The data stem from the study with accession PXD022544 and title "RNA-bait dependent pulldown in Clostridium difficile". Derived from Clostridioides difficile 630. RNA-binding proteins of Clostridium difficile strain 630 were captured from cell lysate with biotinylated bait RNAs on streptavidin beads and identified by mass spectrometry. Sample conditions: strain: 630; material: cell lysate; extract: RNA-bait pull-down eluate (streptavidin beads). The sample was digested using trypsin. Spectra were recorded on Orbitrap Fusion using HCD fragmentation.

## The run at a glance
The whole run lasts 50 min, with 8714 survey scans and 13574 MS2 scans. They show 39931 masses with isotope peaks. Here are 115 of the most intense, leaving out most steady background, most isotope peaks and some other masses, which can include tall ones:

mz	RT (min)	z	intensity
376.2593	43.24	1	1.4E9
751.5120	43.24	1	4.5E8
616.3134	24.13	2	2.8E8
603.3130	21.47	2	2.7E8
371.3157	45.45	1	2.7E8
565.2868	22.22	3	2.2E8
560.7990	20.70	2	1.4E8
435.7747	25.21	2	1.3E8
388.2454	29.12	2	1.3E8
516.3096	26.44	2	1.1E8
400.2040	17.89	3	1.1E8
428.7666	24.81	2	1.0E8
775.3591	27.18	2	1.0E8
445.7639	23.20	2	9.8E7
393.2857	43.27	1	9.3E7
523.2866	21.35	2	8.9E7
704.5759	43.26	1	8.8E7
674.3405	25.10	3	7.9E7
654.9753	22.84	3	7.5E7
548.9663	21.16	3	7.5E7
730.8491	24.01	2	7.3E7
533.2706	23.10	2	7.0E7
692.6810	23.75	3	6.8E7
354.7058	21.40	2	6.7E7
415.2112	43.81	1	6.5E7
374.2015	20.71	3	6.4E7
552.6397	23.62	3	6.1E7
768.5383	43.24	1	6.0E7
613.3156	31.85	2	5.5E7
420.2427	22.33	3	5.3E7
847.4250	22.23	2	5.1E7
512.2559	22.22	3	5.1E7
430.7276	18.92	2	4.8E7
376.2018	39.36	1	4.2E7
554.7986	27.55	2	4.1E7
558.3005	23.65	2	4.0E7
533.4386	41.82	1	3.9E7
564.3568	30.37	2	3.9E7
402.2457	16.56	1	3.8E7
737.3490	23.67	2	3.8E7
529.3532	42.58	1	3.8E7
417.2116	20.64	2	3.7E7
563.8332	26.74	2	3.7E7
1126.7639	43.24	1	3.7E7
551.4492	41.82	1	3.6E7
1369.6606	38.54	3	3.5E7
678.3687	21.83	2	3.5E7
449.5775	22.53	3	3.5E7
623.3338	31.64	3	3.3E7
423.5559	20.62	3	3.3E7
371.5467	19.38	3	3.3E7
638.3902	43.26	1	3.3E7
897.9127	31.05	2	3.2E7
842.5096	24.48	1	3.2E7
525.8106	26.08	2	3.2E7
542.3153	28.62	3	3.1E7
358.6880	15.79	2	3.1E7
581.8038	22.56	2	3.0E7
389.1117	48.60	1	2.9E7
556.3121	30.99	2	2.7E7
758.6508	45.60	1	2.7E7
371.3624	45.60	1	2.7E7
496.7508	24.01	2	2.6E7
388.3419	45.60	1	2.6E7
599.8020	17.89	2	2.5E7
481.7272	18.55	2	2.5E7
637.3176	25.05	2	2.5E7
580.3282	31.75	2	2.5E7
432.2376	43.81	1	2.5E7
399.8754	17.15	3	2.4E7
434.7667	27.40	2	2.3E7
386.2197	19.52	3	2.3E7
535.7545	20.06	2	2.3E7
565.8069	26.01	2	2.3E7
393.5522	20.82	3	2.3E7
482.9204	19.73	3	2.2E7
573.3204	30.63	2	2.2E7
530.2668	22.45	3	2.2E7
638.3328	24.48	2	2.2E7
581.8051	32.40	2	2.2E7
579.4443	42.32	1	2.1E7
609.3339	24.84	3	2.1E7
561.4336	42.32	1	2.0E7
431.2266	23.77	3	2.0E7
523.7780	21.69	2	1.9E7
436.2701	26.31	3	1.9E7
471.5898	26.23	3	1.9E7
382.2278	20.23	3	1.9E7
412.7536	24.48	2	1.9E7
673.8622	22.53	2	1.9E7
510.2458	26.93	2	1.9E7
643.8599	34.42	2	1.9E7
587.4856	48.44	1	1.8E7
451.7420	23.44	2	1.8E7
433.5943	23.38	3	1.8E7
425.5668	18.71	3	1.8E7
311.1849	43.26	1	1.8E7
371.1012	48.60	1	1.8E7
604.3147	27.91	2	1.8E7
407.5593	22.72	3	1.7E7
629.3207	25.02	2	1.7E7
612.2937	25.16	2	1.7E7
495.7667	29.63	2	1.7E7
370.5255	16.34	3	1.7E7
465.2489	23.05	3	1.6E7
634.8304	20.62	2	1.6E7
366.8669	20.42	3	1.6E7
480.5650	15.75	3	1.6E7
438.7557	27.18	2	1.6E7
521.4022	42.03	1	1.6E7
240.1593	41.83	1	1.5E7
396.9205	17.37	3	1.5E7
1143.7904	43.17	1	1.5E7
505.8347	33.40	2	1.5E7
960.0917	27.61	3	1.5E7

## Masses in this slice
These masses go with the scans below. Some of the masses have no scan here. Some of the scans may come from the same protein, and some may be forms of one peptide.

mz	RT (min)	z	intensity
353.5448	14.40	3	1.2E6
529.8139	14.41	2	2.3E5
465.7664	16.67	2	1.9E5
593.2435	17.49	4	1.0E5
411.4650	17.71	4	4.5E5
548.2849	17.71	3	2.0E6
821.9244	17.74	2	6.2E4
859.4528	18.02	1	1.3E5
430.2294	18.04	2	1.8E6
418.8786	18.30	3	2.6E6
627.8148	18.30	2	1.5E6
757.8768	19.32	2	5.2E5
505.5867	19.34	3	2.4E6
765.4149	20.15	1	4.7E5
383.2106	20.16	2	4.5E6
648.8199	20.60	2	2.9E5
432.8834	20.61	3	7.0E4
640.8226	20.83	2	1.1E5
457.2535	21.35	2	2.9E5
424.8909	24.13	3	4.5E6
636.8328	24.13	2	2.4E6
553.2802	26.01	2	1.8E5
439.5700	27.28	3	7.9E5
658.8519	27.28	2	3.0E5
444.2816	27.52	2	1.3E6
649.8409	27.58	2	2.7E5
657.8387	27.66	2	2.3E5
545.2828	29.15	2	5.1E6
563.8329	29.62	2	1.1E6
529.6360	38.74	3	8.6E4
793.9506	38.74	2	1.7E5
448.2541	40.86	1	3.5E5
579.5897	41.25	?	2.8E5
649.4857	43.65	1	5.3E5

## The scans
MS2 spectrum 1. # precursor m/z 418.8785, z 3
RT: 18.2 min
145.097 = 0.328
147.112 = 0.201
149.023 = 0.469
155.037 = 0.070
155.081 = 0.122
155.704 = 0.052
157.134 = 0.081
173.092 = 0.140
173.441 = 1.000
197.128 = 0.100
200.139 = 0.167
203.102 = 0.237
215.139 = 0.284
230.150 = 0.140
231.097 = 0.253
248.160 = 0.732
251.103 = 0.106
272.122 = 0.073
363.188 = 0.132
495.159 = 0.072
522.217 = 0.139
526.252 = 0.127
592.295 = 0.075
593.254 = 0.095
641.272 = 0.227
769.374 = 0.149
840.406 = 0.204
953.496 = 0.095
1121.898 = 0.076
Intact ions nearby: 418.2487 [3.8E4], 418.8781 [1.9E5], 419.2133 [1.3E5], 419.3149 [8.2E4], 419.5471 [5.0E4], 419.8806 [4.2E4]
Matched peaks: 145.097 (a2), 147.112 (y1), 155.081 (b2-H2O), 173.092 (b2), 200.139 (internal AK), 203.102 (internal TE-CO), 230.150 (y2-H2O), 231.097 (internal TE), 248.160 (y2), 363.188 (y3), 522.217 (internal KDYD), 526.252 (y4), 592.295 (y10++), 641.272 (y5), 769.374 (y6), 840.406 (y7), 953.496 (y8)
ID: ATEIAKDYDTK
Confidence: 0.99
Alternative assignments: n/a

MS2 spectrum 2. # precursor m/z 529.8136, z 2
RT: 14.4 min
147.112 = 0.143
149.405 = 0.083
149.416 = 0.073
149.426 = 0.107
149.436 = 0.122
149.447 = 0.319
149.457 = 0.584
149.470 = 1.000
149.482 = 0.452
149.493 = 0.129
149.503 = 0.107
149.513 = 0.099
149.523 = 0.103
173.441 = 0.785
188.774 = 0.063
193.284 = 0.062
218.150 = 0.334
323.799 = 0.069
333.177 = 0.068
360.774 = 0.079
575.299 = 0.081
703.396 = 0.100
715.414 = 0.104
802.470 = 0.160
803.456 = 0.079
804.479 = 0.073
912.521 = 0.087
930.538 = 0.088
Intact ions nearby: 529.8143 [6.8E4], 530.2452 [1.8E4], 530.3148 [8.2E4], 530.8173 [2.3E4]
Matched peaks: 147.112 (y1), 218.150 (y2), 333.177 (y3), 575.299 (y5), 703.396 (y6), 802.470 (y7), 912.521 (b8), 930.538 (y8)
ID: KQVKIEDAK
Confidence: 0.99
Alternative assignments: n/a

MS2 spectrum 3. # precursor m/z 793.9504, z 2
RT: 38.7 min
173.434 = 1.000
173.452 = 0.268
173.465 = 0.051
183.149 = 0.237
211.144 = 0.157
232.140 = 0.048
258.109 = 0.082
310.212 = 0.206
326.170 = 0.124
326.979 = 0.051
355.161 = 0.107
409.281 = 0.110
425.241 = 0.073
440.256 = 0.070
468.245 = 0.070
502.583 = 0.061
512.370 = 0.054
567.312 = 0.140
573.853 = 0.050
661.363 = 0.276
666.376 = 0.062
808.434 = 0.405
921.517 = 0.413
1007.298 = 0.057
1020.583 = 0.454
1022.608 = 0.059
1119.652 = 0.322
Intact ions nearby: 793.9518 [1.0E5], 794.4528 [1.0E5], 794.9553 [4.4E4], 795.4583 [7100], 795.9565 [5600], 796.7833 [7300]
Matched peaks: 183.149 (internal PI-CO), 211.144 (internal PI), 232.140 (y2), 258.109 (b3), 310.212 (internal PIV), 326.170 (internal DPI), 355.161 (b4), 409.281 (internal PIVV), 425.241 (internal DPIV), 468.245 (b5), 567.312 (b6), 661.363 (y7), 666.376 (b7), 808.434 (y8), 921.517 (y9), 1020.583 (y10), 1119.652 (y11)
ID: AADPIVVLFGATSIGR
Confidence: 0.99
Alternative assignments: n/a

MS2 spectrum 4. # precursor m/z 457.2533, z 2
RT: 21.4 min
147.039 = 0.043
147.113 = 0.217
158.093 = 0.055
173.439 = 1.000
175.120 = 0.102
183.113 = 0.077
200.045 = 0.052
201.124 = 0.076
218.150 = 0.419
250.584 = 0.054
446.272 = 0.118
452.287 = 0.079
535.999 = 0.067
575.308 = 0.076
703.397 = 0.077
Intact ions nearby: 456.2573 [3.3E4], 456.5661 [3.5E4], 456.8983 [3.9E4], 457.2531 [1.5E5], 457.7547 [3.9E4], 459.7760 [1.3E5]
Compared with scan 2, the neutral mass is about 145.12 Da lighter. Recurring here: that scan's y1, y2, y5 and y6.
Matched peaks: 147.113 (y1), 183.113 (a2), 201.124 (y2-NH3), 218.150 (y2), 452.287 (b4), 575.308 (y5), 703.397 (y6)
ID: [Gln->pyro-Glu]-QVKIEDAK
Confidence: 0.99
Alternative assignments: n/a

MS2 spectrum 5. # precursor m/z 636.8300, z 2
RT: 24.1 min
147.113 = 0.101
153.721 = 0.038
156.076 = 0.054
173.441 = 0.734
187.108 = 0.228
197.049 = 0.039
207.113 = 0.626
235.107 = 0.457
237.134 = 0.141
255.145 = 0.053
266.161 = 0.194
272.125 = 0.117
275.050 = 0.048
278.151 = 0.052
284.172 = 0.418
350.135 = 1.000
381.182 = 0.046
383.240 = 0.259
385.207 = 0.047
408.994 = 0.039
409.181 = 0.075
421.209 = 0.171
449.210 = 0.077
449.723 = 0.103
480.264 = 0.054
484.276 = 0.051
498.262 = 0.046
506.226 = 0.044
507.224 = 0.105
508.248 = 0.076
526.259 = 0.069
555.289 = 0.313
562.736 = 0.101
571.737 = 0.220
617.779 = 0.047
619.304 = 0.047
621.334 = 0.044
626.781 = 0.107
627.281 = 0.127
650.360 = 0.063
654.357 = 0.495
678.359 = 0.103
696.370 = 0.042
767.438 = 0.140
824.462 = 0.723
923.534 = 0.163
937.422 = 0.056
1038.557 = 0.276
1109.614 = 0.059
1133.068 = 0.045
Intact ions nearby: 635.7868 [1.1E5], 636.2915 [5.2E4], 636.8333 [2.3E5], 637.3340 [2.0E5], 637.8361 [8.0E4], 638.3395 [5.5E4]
Matched peaks: 147.113 (y1), 207.113 (a2), 235.107 (b2), 237.134 (internal VH), 266.161 (y2-H2O), 272.125 (internal DVG), 284.172 (y2), 350.135 (b3), 383.240 (y3), 385.207 (internal DVGI), 409.181 (internal GDVH), 498.262 (y4), 506.226 (b5), 555.289 (y5), 619.304 (b6), 654.357 (y6), 767.438 (y7), 824.462 (y8), 923.534 (y9), 1038.557 (y10)
ID: YADVGIVGDVHK
Confidence: 0.99
Alternative assignments: n/a

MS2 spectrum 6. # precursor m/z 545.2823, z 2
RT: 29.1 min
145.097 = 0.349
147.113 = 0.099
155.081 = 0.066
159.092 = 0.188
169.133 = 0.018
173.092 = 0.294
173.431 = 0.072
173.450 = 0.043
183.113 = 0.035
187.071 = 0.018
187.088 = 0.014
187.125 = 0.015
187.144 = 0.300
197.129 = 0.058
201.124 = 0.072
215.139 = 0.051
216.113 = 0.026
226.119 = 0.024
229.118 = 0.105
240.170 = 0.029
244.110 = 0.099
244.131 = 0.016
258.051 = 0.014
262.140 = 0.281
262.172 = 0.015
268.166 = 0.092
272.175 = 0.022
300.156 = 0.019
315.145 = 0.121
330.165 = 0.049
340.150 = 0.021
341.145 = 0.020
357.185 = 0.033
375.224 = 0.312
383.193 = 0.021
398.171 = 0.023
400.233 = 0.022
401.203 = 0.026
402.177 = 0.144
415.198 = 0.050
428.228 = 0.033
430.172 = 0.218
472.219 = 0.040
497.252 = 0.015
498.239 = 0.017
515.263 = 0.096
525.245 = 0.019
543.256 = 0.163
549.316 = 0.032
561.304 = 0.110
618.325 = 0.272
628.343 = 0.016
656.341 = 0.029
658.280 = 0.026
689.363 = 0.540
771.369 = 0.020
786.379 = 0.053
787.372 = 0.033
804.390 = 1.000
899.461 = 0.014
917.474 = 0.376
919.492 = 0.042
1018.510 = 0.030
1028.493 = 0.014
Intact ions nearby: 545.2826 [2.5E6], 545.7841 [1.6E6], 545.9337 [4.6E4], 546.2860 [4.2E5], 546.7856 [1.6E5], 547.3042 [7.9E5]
Matched peaks: 145.097 (a2), 147.113 (y1), 155.081 (b2-H2O), 159.092 (immonium W), 173.092 (b2), 187.071 (internal DA), 187.144 (internal TI-CO), 197.129 (internal TI-H2O), 201.124 (internal ID-CO), 215.139 (internal TI), 216.113 (internal GW-CO), 229.118 (internal ID), 244.110 (internal GW), 244.131 (y2-H2O), 262.140 (y2), 268.166 (b3-H2O), 300.156 (internal IDA), 315.145 (internal AGW), 330.165 (internal TID), 375.224 (y3), 383.193 (b4-H2O), 401.203 (b4), 415.198 (internal WLD), 428.228 (internal AGWL), 430.172 (internal DAGW), 472.219 (internal GWLD), 561.304 (y4), 618.325 (y5), 689.363 (y6), 786.379 (y7-H2O), 804.390 (y7), 899.461 (y8-H2O), 917.474 (y8)
ID: ATIDAGWLDK
Confidence: 0.99
Alternative assignments: n/a

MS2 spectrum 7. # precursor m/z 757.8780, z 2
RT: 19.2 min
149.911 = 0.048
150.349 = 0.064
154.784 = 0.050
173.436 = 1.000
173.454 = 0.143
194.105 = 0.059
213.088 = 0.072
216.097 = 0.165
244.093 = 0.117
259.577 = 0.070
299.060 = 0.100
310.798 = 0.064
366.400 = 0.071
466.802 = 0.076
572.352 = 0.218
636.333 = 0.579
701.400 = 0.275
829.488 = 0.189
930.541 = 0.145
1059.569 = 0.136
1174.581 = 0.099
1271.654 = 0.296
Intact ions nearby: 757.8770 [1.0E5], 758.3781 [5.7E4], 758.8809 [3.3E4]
Matched peaks: 213.088 (internal PD), 216.097 (a2), 244.093 (b2), 572.352 (y5), 636.333 (y11++), 701.400 (y6), 829.488 (y7), 930.541 (y8), 1059.569 (y9), 1271.654 (y11)
ID: NEPDETKEAVINR
Confidence: 0.99
Alternative assignments: n/a

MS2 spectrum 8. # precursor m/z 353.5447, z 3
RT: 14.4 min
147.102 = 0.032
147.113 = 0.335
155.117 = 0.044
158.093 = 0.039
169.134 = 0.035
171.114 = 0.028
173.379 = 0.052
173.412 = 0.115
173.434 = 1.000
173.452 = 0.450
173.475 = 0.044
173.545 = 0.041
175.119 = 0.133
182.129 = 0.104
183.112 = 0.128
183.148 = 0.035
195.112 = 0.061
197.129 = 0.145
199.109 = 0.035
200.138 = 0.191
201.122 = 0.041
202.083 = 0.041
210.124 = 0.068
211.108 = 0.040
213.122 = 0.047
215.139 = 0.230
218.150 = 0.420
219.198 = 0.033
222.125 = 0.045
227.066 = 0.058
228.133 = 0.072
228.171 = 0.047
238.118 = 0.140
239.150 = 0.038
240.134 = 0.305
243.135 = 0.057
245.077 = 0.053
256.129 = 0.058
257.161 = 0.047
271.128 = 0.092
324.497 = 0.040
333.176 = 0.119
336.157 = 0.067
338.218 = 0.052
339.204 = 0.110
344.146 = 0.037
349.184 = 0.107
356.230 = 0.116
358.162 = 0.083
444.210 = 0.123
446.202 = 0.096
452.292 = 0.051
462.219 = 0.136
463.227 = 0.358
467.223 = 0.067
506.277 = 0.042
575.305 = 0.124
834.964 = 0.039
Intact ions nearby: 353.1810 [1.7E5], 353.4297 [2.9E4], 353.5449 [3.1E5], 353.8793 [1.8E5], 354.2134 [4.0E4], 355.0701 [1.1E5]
Same neutral mass as scan 2, in a different charge state and at about the same time. Shared peaks include scan 2's y1, y2, y3 and y5.
Matched peaks: 147.113 (y1), 200.138 (y2-H2O), 201.122 (y2-NH3), 218.150 (y2), 239.150 (b2-H2O), 240.134 (b2-NH3), 257.161 (b2), 333.176 (y3), 338.218 (b3-H2O), 339.204 (b3-NH3), 356.230 (b3), 358.162 (internal IED), 444.210 (y4-H2O), 462.219 (y4), 575.305 (y5)
ID: KQVKIEDAK
Confidence: 0.99
Alternative assignments: n/a

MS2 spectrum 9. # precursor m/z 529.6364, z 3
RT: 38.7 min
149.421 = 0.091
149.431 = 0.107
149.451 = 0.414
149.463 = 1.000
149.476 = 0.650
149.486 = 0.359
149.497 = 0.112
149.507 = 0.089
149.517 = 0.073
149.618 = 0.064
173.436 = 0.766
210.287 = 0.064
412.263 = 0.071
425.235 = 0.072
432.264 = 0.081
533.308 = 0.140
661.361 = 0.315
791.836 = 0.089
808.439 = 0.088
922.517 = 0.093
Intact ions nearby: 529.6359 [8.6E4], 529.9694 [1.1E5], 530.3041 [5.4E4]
Matched peaks: 432.264 (y4), 533.308 (y5), 661.361 (y7), 808.439 (y8)
ID: AADPIVVLFGATSIGR
Confidence: 0.90
Alternative assignments: n/a

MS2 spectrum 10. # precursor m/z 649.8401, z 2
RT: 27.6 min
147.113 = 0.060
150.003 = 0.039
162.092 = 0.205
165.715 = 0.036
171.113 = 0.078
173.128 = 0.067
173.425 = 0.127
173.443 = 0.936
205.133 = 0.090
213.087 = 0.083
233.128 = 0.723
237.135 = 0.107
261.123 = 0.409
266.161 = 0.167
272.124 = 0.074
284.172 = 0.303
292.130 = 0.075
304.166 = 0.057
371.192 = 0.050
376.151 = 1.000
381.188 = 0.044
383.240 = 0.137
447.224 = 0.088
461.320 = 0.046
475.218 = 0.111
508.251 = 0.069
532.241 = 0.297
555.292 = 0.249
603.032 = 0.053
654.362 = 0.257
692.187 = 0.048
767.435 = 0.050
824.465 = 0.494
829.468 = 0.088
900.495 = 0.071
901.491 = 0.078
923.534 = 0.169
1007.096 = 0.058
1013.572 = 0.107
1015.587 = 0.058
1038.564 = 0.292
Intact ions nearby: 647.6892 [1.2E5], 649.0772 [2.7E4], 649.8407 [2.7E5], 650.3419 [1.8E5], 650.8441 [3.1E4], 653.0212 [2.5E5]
Relative to scan 5, the neutral mass is about 26.02 Da heavier. Recurring here: that scan's y2, y3, y5, y6, y7, y8, y9 and y10. Shifted by that mass: scan 5's b2 to 261.123, b3 to 376.151, b5 to 532.241.
Matched peaks: 147.113 (y1), 162.092 (a1), 171.113 (internal GI), 233.128 (a2), 237.135 (internal VH), 261.123 (b2), 266.161 (y2-H2O), 272.124 (internal DVG), 284.172 (y2), 371.192 (internal VGDV), 376.151 (b3), 383.240 (y3), 447.224 (a4), 475.218 (b4), 532.241 (b5), 555.292 (y5), 654.362 (y6), 767.435 (y7), 824.465 (y8), 923.534 (y9), 1038.564 (y10)
ID: [Delta:H(2)C(2)]-YADVGIVGDVHK
Confidence: 0.90
Alternative assignments: n/a

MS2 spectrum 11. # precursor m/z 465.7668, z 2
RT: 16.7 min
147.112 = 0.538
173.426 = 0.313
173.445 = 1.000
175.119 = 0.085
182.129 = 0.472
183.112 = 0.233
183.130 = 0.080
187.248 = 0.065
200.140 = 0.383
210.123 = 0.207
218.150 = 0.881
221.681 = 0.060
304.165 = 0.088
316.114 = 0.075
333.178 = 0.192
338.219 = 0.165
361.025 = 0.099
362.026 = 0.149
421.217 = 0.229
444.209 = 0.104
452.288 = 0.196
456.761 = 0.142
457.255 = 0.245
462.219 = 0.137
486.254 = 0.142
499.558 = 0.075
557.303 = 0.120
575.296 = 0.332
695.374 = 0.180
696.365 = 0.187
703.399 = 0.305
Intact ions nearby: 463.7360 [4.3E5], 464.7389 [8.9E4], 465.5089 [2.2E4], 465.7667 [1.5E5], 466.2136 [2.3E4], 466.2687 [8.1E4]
Compared with scan 4, the neutral mass is about 17.03 Da heavier. Shared peaks include scan 4's y1, y2, y5 and y6.
Matched peaks: 147.112 (y1), 200.140 (a2), 210.123 (b2-H2O), 218.150 (y2), 316.114 (internal EDA), 333.178 (y3), 338.219 (b3-H2O), 444.209 (y4-H2O), 452.288 (b4-NH3), 456.761 (parent-H2O++), 457.255 (parent-NH3++), 462.219 (y4), 486.254 (internal KIED), 575.296 (y5), 695.374 (b6-H2O), 703.399 (y6)
ID: QVKIEDAK
Confidence: 0.99
Alternative assignments: n/a

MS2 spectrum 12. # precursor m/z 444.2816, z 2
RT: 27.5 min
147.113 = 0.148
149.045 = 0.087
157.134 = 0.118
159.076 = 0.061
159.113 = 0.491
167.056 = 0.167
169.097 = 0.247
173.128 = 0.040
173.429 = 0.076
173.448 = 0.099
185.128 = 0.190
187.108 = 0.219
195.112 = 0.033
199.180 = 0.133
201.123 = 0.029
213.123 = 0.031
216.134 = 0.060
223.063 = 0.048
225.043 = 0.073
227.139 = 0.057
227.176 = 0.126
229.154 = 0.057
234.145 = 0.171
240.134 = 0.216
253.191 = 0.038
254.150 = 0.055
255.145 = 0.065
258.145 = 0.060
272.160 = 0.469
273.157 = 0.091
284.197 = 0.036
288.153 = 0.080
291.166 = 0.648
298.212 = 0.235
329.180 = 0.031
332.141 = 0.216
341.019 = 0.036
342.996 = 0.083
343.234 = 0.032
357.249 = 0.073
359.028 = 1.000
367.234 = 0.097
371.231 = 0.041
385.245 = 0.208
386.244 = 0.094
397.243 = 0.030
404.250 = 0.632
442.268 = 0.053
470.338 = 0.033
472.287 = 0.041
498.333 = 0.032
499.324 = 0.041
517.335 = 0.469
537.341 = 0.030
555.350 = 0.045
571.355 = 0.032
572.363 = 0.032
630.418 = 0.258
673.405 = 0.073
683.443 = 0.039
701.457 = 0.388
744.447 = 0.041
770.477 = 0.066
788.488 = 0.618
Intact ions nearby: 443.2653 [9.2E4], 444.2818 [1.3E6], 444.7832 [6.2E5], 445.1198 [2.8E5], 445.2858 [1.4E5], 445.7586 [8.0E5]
Matched peaks: 147.113 (y1), 157.134 (internal AL-CO), 159.076 (internal SA), 159.113 (a2), 169.097 (b2-H2O), 185.128 (internal AL), 187.108 (b2), 199.180 (internal LL-CO), 216.134 (y2-H2O), 227.176 (internal LL), 234.145 (y2), 240.134 (b3-H2O), 254.150 (internal SAL-H2O), 258.145 (b3), 272.160 (internal SAL), 273.157 (y3-H2O), 284.197 (internal LLG), 291.166 (y3), 298.212 (internal ALL), 343.234 (a4), 371.231 (b4), 385.245 (internal SALL), 386.244 (y4-H2O), 404.250 (y4), 499.324 (y5-H2O), 517.335 (y5), 630.418 (y6), 683.443 (y7-H2O), 701.457 (y7), 770.477 (y8-H2O), 788.488 (y8)
ID: VSALLLGSK
Confidence: 0.99
Alternative assignments: n/a

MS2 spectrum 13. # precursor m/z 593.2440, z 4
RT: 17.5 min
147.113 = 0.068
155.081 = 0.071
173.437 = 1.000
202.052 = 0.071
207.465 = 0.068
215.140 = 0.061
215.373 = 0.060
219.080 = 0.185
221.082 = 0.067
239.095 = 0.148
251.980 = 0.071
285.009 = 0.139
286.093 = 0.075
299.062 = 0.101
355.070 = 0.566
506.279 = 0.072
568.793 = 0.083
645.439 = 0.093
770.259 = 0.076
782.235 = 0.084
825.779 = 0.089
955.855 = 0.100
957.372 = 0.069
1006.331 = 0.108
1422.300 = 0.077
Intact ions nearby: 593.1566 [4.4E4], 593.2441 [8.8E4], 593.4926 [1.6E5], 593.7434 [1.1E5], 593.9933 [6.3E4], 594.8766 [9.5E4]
Matched peaks: no assignments
ID: none found

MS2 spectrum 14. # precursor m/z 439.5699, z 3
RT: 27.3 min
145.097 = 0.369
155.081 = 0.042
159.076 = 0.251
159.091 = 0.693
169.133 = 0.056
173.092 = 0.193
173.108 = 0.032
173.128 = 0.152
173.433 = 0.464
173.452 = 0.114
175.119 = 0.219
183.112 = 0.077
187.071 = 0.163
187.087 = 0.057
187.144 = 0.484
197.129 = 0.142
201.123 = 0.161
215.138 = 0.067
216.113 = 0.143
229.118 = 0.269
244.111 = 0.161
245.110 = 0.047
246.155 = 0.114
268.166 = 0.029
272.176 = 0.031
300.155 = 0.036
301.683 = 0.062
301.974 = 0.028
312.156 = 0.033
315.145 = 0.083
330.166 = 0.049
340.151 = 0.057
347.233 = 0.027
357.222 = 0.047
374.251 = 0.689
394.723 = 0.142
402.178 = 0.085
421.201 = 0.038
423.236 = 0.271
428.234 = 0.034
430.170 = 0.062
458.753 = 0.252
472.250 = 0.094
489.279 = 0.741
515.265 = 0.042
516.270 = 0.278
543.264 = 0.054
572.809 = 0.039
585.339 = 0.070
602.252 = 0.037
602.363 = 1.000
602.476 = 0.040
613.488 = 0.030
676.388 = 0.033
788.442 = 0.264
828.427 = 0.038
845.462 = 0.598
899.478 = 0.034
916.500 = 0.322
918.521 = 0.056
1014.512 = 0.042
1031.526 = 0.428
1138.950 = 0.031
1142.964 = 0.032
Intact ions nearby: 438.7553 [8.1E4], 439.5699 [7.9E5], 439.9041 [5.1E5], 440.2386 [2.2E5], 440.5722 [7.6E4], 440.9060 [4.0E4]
Compared with scan 6, this peptide measures about 227.14 Da heavier. Shared peaks include scan 6's b2. Shifted by that mass: scan 6's y1 to 374.251 (y3 here), y2 to 489.279 (y4 here), y3 to 602.363 (y5 here), y4 to 788.442 (y6 here), y5 to 845.462 (y7 here).
Matched peaks: 145.097 (a2), 155.081 (b2-H2O), 159.076 (internal DA-CO), 159.091 (immonium W), 173.092 (b2), 175.119 (y1), 187.071 (internal DA), 187.144 (internal TI-CO), 197.129 (internal TI-H2O), 201.123 (internal ID-CO), 215.138 (internal TI), 229.118 (internal ID), 246.155 (y2), 268.166 (b3-H2O), 300.155 (internal IDA), 301.683 (y5++), 312.156 (internal TID-H2O), 315.145 (internal AGW), 330.166 (internal TID), 357.222 (y3-NH3), 374.251 (y3), 394.723 (y6++), 423.236 (y7++), 430.170 (internal DAGW), 458.753 (y8++), 472.250 (y4-NH3), 489.279 (y4), 516.270 (y9++), 572.809 (y10++), 585.339 (y5-NH3), 602.363 (y5), 788.442 (y6), 828.427 (b8), 845.462 (y7), 899.478 (y8-NH3), 916.500 (y8), 1031.526 (y9)
ID: ATIDAGWLDKAR
Confidence: 0.99
Alternative assignments: n/a

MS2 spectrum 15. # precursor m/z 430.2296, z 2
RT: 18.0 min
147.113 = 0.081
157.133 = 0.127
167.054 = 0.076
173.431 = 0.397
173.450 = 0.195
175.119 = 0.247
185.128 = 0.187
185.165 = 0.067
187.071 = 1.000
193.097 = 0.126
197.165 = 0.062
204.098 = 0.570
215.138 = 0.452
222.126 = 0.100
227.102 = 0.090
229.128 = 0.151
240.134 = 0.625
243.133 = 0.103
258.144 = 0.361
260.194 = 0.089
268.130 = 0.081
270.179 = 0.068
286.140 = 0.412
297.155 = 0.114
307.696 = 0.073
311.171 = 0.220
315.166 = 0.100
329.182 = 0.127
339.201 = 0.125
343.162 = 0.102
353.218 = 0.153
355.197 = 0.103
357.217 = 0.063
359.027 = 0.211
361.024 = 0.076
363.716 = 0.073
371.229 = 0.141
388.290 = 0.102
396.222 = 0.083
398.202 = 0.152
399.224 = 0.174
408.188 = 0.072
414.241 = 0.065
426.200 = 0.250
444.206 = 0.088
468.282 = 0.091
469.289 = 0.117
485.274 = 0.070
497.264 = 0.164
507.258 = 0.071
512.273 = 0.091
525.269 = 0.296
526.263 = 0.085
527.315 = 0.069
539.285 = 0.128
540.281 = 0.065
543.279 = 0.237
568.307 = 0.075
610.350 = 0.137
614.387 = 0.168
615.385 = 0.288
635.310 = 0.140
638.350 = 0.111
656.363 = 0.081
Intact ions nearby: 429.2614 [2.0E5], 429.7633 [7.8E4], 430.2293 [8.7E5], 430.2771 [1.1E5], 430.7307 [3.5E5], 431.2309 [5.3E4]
Matched peaks: 187.071 (y2-NH3), 204.098 (y2), 240.134 (b2-H2O), 258.144 (b2), 268.130 (internal GEV-H2O), 286.140 (internal GEV), 297.155 (b3-H2O), 315.166 (b3), 355.197 (b7-H2O++), 399.224 (y4-NH3), 426.200 (b4-H2O), 444.206 (b4), 525.269 (b5-H2O), 543.279 (b5), 638.350 (b6-H2O), 656.363 (b6)
ID: EKGEVLAN
Confidence: 0.95
Alternative assignments: n/a

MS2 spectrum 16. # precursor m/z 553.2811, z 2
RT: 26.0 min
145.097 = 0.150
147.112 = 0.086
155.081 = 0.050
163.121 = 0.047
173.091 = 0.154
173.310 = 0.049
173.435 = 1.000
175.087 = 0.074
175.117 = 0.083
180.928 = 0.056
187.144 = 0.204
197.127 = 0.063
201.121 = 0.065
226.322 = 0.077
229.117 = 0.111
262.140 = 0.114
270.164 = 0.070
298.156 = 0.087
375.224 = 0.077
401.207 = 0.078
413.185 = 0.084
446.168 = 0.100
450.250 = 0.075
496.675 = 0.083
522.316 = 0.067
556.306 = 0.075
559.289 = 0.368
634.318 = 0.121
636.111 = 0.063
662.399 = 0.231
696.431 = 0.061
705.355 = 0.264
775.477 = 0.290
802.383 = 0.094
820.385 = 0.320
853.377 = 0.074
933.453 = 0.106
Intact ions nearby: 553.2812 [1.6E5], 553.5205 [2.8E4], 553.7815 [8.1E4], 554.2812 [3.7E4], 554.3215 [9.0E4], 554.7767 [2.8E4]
Compared with scan 6, the neutral mass is about 16.00 Da heavier. The peaks in common include scan 6's b2, b4, y1, y2 and y3. Moved by the same mass: that scan's y5 to 634.318, y6 to 705.355, y7 to 820.385, y8 to 933.453.
Matched peaks: 145.097 (a2), 147.112 (y1), 155.081 (b2-H2O), 173.091 (b2), 262.140 (y2), 375.224 (y3), 401.207 (b4), 446.168 (internal DAGW[Oxidation]), 559.289 (y4-H2O), 634.318 (y5), 705.355 (y6), 802.383 (y7-H2O), 820.385 (y7), 933.453 (y8)
ID: ATIDAGW[Oxidation]LDK
Confidence: 0.75
Alternative assignments: something else (confidence 0.25)

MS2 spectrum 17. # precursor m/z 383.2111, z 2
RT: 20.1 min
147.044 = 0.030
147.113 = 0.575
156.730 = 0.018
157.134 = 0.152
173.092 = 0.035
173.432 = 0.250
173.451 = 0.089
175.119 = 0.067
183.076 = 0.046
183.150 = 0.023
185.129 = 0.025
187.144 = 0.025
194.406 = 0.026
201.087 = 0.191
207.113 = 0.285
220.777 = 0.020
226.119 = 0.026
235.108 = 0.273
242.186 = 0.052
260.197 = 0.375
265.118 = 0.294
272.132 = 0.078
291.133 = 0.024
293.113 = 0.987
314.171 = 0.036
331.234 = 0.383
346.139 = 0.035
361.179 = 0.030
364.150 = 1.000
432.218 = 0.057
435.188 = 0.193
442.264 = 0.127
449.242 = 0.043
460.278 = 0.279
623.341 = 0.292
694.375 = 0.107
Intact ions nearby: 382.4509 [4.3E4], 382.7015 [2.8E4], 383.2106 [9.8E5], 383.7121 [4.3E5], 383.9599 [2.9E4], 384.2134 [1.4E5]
Matched peaks: 147.113 (y1), 242.186 (y2-H2O), 260.197 (y2), 314.171 (internal EAI), 331.234 (y3), 346.139 (internal AYE-H2O), 364.150 (internal AYE), 435.188 (b4), 442.264 (y4-H2O), 460.278 (y4), 623.341 (y5), 694.375 (y6)
ID: AAYEAIK
Confidence: 0.99
Alternative assignments: n/a

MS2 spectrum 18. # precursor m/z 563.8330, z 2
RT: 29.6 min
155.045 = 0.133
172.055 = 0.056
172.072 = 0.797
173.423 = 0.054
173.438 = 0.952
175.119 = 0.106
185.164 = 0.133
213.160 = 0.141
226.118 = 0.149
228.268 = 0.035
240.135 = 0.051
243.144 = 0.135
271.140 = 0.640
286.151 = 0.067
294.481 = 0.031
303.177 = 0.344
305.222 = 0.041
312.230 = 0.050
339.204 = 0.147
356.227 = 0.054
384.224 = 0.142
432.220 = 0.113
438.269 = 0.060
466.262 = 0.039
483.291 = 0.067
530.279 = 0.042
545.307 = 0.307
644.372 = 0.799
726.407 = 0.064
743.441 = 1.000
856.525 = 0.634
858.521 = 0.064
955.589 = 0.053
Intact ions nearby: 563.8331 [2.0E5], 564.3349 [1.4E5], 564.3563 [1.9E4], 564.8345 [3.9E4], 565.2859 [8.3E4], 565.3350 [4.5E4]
Matched peaks: 155.045 (b2-NH3), 172.072 (b2), 175.119 (y1), 185.164 (internal VL-CO), 213.160 (internal VL), 243.144 (a3), 271.140 (b3), 286.151 (y2-NH3), 303.177 (y2), 312.230 (internal VLV), 356.227 (a4), 384.224 (b4), 432.220 (y3), 466.262 (b5-NH3), 483.291 (b5), 545.307 (y4), 644.372 (y5), 726.407 (y6-NH3), 743.441 (y6), 856.525 (y7), 955.589 (y8)
ID: GNVLVVIEQR
Confidence: 0.99
Alternative assignments: n/a

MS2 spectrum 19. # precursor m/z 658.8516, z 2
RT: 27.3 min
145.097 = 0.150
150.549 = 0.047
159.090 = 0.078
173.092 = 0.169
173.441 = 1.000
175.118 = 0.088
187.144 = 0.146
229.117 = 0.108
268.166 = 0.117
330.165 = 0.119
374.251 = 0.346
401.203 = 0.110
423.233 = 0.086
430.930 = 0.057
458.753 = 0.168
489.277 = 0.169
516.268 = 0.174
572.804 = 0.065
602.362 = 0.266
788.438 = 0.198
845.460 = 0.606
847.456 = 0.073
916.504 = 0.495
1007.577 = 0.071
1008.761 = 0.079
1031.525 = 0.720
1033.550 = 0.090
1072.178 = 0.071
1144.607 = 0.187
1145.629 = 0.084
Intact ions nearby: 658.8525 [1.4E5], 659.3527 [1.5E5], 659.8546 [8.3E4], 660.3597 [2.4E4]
Same neutral mass as scan 14, in a different charge state and at about the same time. Recurring here: scan 14's y6, y7, y7++, y8, y8++, y9, y9++ and y10++.
Matched peaks: 145.097 (a2), 159.090 (immonium W), 173.092 (b2), 175.118 (y1), 229.117 (internal ID), 268.166 (b3-H2O), 330.165 (internal TID), 374.251 (y3), 401.203 (b4), 423.233 (y7++), 458.753 (y8++), 489.277 (y4), 516.268 (y9++), 572.804 (y10++), 602.362 (y5), 788.438 (y6), 845.460 (y7), 916.504 (y8), 1031.525 (y9), 1144.607 (y10)
ID: ATIDAGWLDKAR
Confidence: 0.99
Alternative assignments: n/a

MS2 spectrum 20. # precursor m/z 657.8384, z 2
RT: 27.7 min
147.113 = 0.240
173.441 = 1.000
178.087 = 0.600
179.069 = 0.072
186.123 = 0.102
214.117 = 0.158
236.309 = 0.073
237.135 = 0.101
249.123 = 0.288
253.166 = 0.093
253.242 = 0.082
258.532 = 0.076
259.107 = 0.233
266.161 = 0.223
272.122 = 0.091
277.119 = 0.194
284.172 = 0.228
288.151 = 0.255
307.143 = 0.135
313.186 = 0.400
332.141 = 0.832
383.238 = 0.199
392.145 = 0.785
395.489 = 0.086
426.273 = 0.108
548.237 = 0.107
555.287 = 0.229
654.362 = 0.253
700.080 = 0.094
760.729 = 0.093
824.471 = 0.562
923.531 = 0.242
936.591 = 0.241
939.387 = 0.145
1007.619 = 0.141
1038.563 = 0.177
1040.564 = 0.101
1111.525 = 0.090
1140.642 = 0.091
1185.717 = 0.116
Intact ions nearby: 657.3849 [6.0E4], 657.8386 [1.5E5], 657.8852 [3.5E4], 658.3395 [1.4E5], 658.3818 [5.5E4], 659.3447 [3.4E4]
Against scan 5, the neutral mass is about 42.02 Da heavier. The peaks in common include scan 5's y1, y2, y3, y5, y6, y8, y9 and y10. Shifted by that mass: scan 5's b2 to 277.119, b3 to 392.145, b5 to 548.237.
Matched peaks: 147.113 (y1), 178.087 (a1), 237.135 (internal VH), 249.123 (a2), 259.107 (b2-H2O), 266.161 (y2-H2O), 272.122 (internal DVG), 277.119 (b2), 284.172 (y2), 383.238 (y3), 392.145 (b3), 548.237 (b5), 555.287 (y5), 654.362 (y6), 824.471 (y8), 923.531 (y9), 1038.563 (y10)
ID: [Acetyl]-YADVGIVGDVHK
Confidence: 0.85
Alternative assignments: something else (confidence 0.15)

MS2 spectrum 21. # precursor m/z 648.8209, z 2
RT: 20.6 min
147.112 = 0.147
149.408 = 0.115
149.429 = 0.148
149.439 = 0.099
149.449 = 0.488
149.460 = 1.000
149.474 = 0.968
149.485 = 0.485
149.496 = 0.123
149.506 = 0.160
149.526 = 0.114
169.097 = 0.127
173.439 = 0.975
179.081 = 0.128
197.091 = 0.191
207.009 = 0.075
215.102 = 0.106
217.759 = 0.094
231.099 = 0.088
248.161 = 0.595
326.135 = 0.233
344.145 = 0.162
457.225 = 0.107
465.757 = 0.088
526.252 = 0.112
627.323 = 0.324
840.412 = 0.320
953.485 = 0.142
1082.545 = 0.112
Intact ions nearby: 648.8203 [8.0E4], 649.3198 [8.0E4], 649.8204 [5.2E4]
Against scan 1, this peptide measures about 42.01 Da heavier. Recurring here: scan 1's y1, y2, y4, y7 and y8. Shifted by that mass: scan 1's b2 to 215.102.
Matched peaks: 147.112 (y1), 197.091 (b2-H2O), 215.102 (b2), 248.161 (y2), 326.135 (b3-H2O), 344.145 (b3), 457.225 (b4), 526.252 (y4), 840.412 (y7), 953.485 (y8), 1082.545 (y9)
ID: [Acetyl]-ATEIAKDYDTK
Confidence: 0.85
Alternative assignments: something else (confidence 0.15)

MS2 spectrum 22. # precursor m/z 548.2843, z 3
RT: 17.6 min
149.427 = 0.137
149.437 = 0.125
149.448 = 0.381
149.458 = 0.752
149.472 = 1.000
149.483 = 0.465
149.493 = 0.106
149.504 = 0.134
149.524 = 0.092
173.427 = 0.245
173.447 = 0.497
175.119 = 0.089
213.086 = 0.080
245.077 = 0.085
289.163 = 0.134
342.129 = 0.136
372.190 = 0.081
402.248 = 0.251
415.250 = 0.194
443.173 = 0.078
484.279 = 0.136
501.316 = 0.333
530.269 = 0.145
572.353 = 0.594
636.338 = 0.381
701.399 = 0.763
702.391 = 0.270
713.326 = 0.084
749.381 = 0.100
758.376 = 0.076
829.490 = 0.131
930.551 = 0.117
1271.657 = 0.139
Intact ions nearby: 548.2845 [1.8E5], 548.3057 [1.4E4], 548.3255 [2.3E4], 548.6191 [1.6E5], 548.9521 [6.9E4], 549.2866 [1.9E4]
Against scan 7, this peptide measures about 128.09 Da heavier. Shared peaks include that scan's y5, y6, y7, y8, y11 and y11++. Moved by the same mass: that scan's b2 to 372.190 (b3 here).
Matched peaks: 175.119 (y1), 213.086 (internal PD), 245.077 (internal DE), 289.163 (y2), 342.129 (internal EPD), 372.190 (b3), 402.248 (y3), 415.250 (y7++), 501.316 (y4), 572.353 (y5), 636.338 (y11++), 701.399 (y6), 829.490 (y7), 930.551 (y8), 1271.657 (y11)
ID: KNEPDETKEAVINR
Confidence: 0.99
Alternative assignments: n/a

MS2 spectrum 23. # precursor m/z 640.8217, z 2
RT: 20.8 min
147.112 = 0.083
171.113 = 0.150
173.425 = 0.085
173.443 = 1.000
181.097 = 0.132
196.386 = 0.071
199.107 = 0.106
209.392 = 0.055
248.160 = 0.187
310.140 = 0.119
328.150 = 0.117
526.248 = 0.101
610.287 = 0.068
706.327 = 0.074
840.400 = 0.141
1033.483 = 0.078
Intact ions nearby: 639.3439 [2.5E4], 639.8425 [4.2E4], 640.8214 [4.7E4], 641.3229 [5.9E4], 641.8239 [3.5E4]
Relative to scan 1, this peptide measures about 26.02 Da heavier. Recurring here: that scan's y1, y2, y4 and y7. Moved by the same mass: that scan's b2 to 199.107.
Matched peaks: 147.112 (y1), 171.113 (a2), 181.097 (b2-H2O), 199.107 (b2), 248.160 (y2), 310.140 (b3-H2O), 328.150 (b3), 526.248 (y4), 840.400 (y7), 1033.483 (b9)
ID: [Delta:H(2)C(2)]-ATEIAKDYDTK
Confidence: 0.85
Alternative assignments: something else (confidence 0.15)

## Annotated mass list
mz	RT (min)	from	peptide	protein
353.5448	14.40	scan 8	KQVKIEDAK	etfA3
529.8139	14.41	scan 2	KQVKIEDAK	etfA3
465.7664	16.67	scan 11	QVKIEDAK	etfA3
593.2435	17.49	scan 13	unknown	-
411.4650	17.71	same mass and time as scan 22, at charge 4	KNEPDETKEAVINR	etfA3
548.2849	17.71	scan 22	KNEPDETKEAVINR	etfA3
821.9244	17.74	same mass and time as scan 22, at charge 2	KNEPDETKEAVINR	etfA3
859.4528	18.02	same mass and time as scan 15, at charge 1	EKGEVLAN	etfA3
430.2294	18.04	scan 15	EKGEVLAN	etfA3
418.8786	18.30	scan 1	ATEIAKDYDTK	etfA3
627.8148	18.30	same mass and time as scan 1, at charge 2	ATEIAKDYDTK	etfA3
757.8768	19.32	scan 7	NEPDETKEAVINR	etfA3
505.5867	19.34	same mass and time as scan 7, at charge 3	NEPDETKEAVINR	etfA3
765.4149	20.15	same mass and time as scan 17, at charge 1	AAYEAIK	etfA3
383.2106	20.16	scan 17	AAYEAIK	etfA3
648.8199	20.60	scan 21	[Acetyl]-ATEIAKDYDTK	etfA3
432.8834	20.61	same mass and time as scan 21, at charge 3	[Acetyl]-ATEIAKDYDTK	etfA3
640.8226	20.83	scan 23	[Delta:H(2)C(2)]-ATEIAKDYDTK	etfA3
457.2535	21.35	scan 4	[Gln->pyro-Glu]-QVKIEDAK	etfA3
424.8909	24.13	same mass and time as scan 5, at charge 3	YADVGIVGDVHK	etfA3
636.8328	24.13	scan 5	YADVGIVGDVHK	etfA3
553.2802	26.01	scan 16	ATIDAGW[Oxidation]LDK (uncertain)	etfA3, if the peptide is right
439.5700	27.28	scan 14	ATIDAGWLDKAR	etfA3
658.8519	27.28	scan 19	ATIDAGWLDKAR	etfA3
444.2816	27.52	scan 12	VSALLLGSK	etfA3
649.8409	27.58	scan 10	[Delta:H(2)C(2)]-YADVGIVGDVHK	etfA3
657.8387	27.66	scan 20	[Acetyl]-YADVGIVGDVHK	etfA3
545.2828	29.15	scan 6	ATIDAGWLDK	etfA3
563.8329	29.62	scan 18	GNVLVVIEQR	etfA3
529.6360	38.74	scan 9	AADPIVVLFGATSIGR	etfA3
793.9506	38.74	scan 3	AADPIVVLFGATSIGR	etfA3
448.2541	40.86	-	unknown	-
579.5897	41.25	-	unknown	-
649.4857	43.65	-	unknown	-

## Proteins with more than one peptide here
- Scans 1, 2, 3, 4, 5, 6, 7, 8, 9, 10, 11, 12, 14, 15, 17, 18, 19, 20, 21, 22 and 23: 13 peptides of Electron transfer flavoprotein subunit alpha (etfA3, Q18AQ5). These scans cover residues 2-11, 26-45, 80-102, 166-179, 202-210, 244-255, 304-315 and 329-336 of its 336 residues. Scan 16 may belong here too.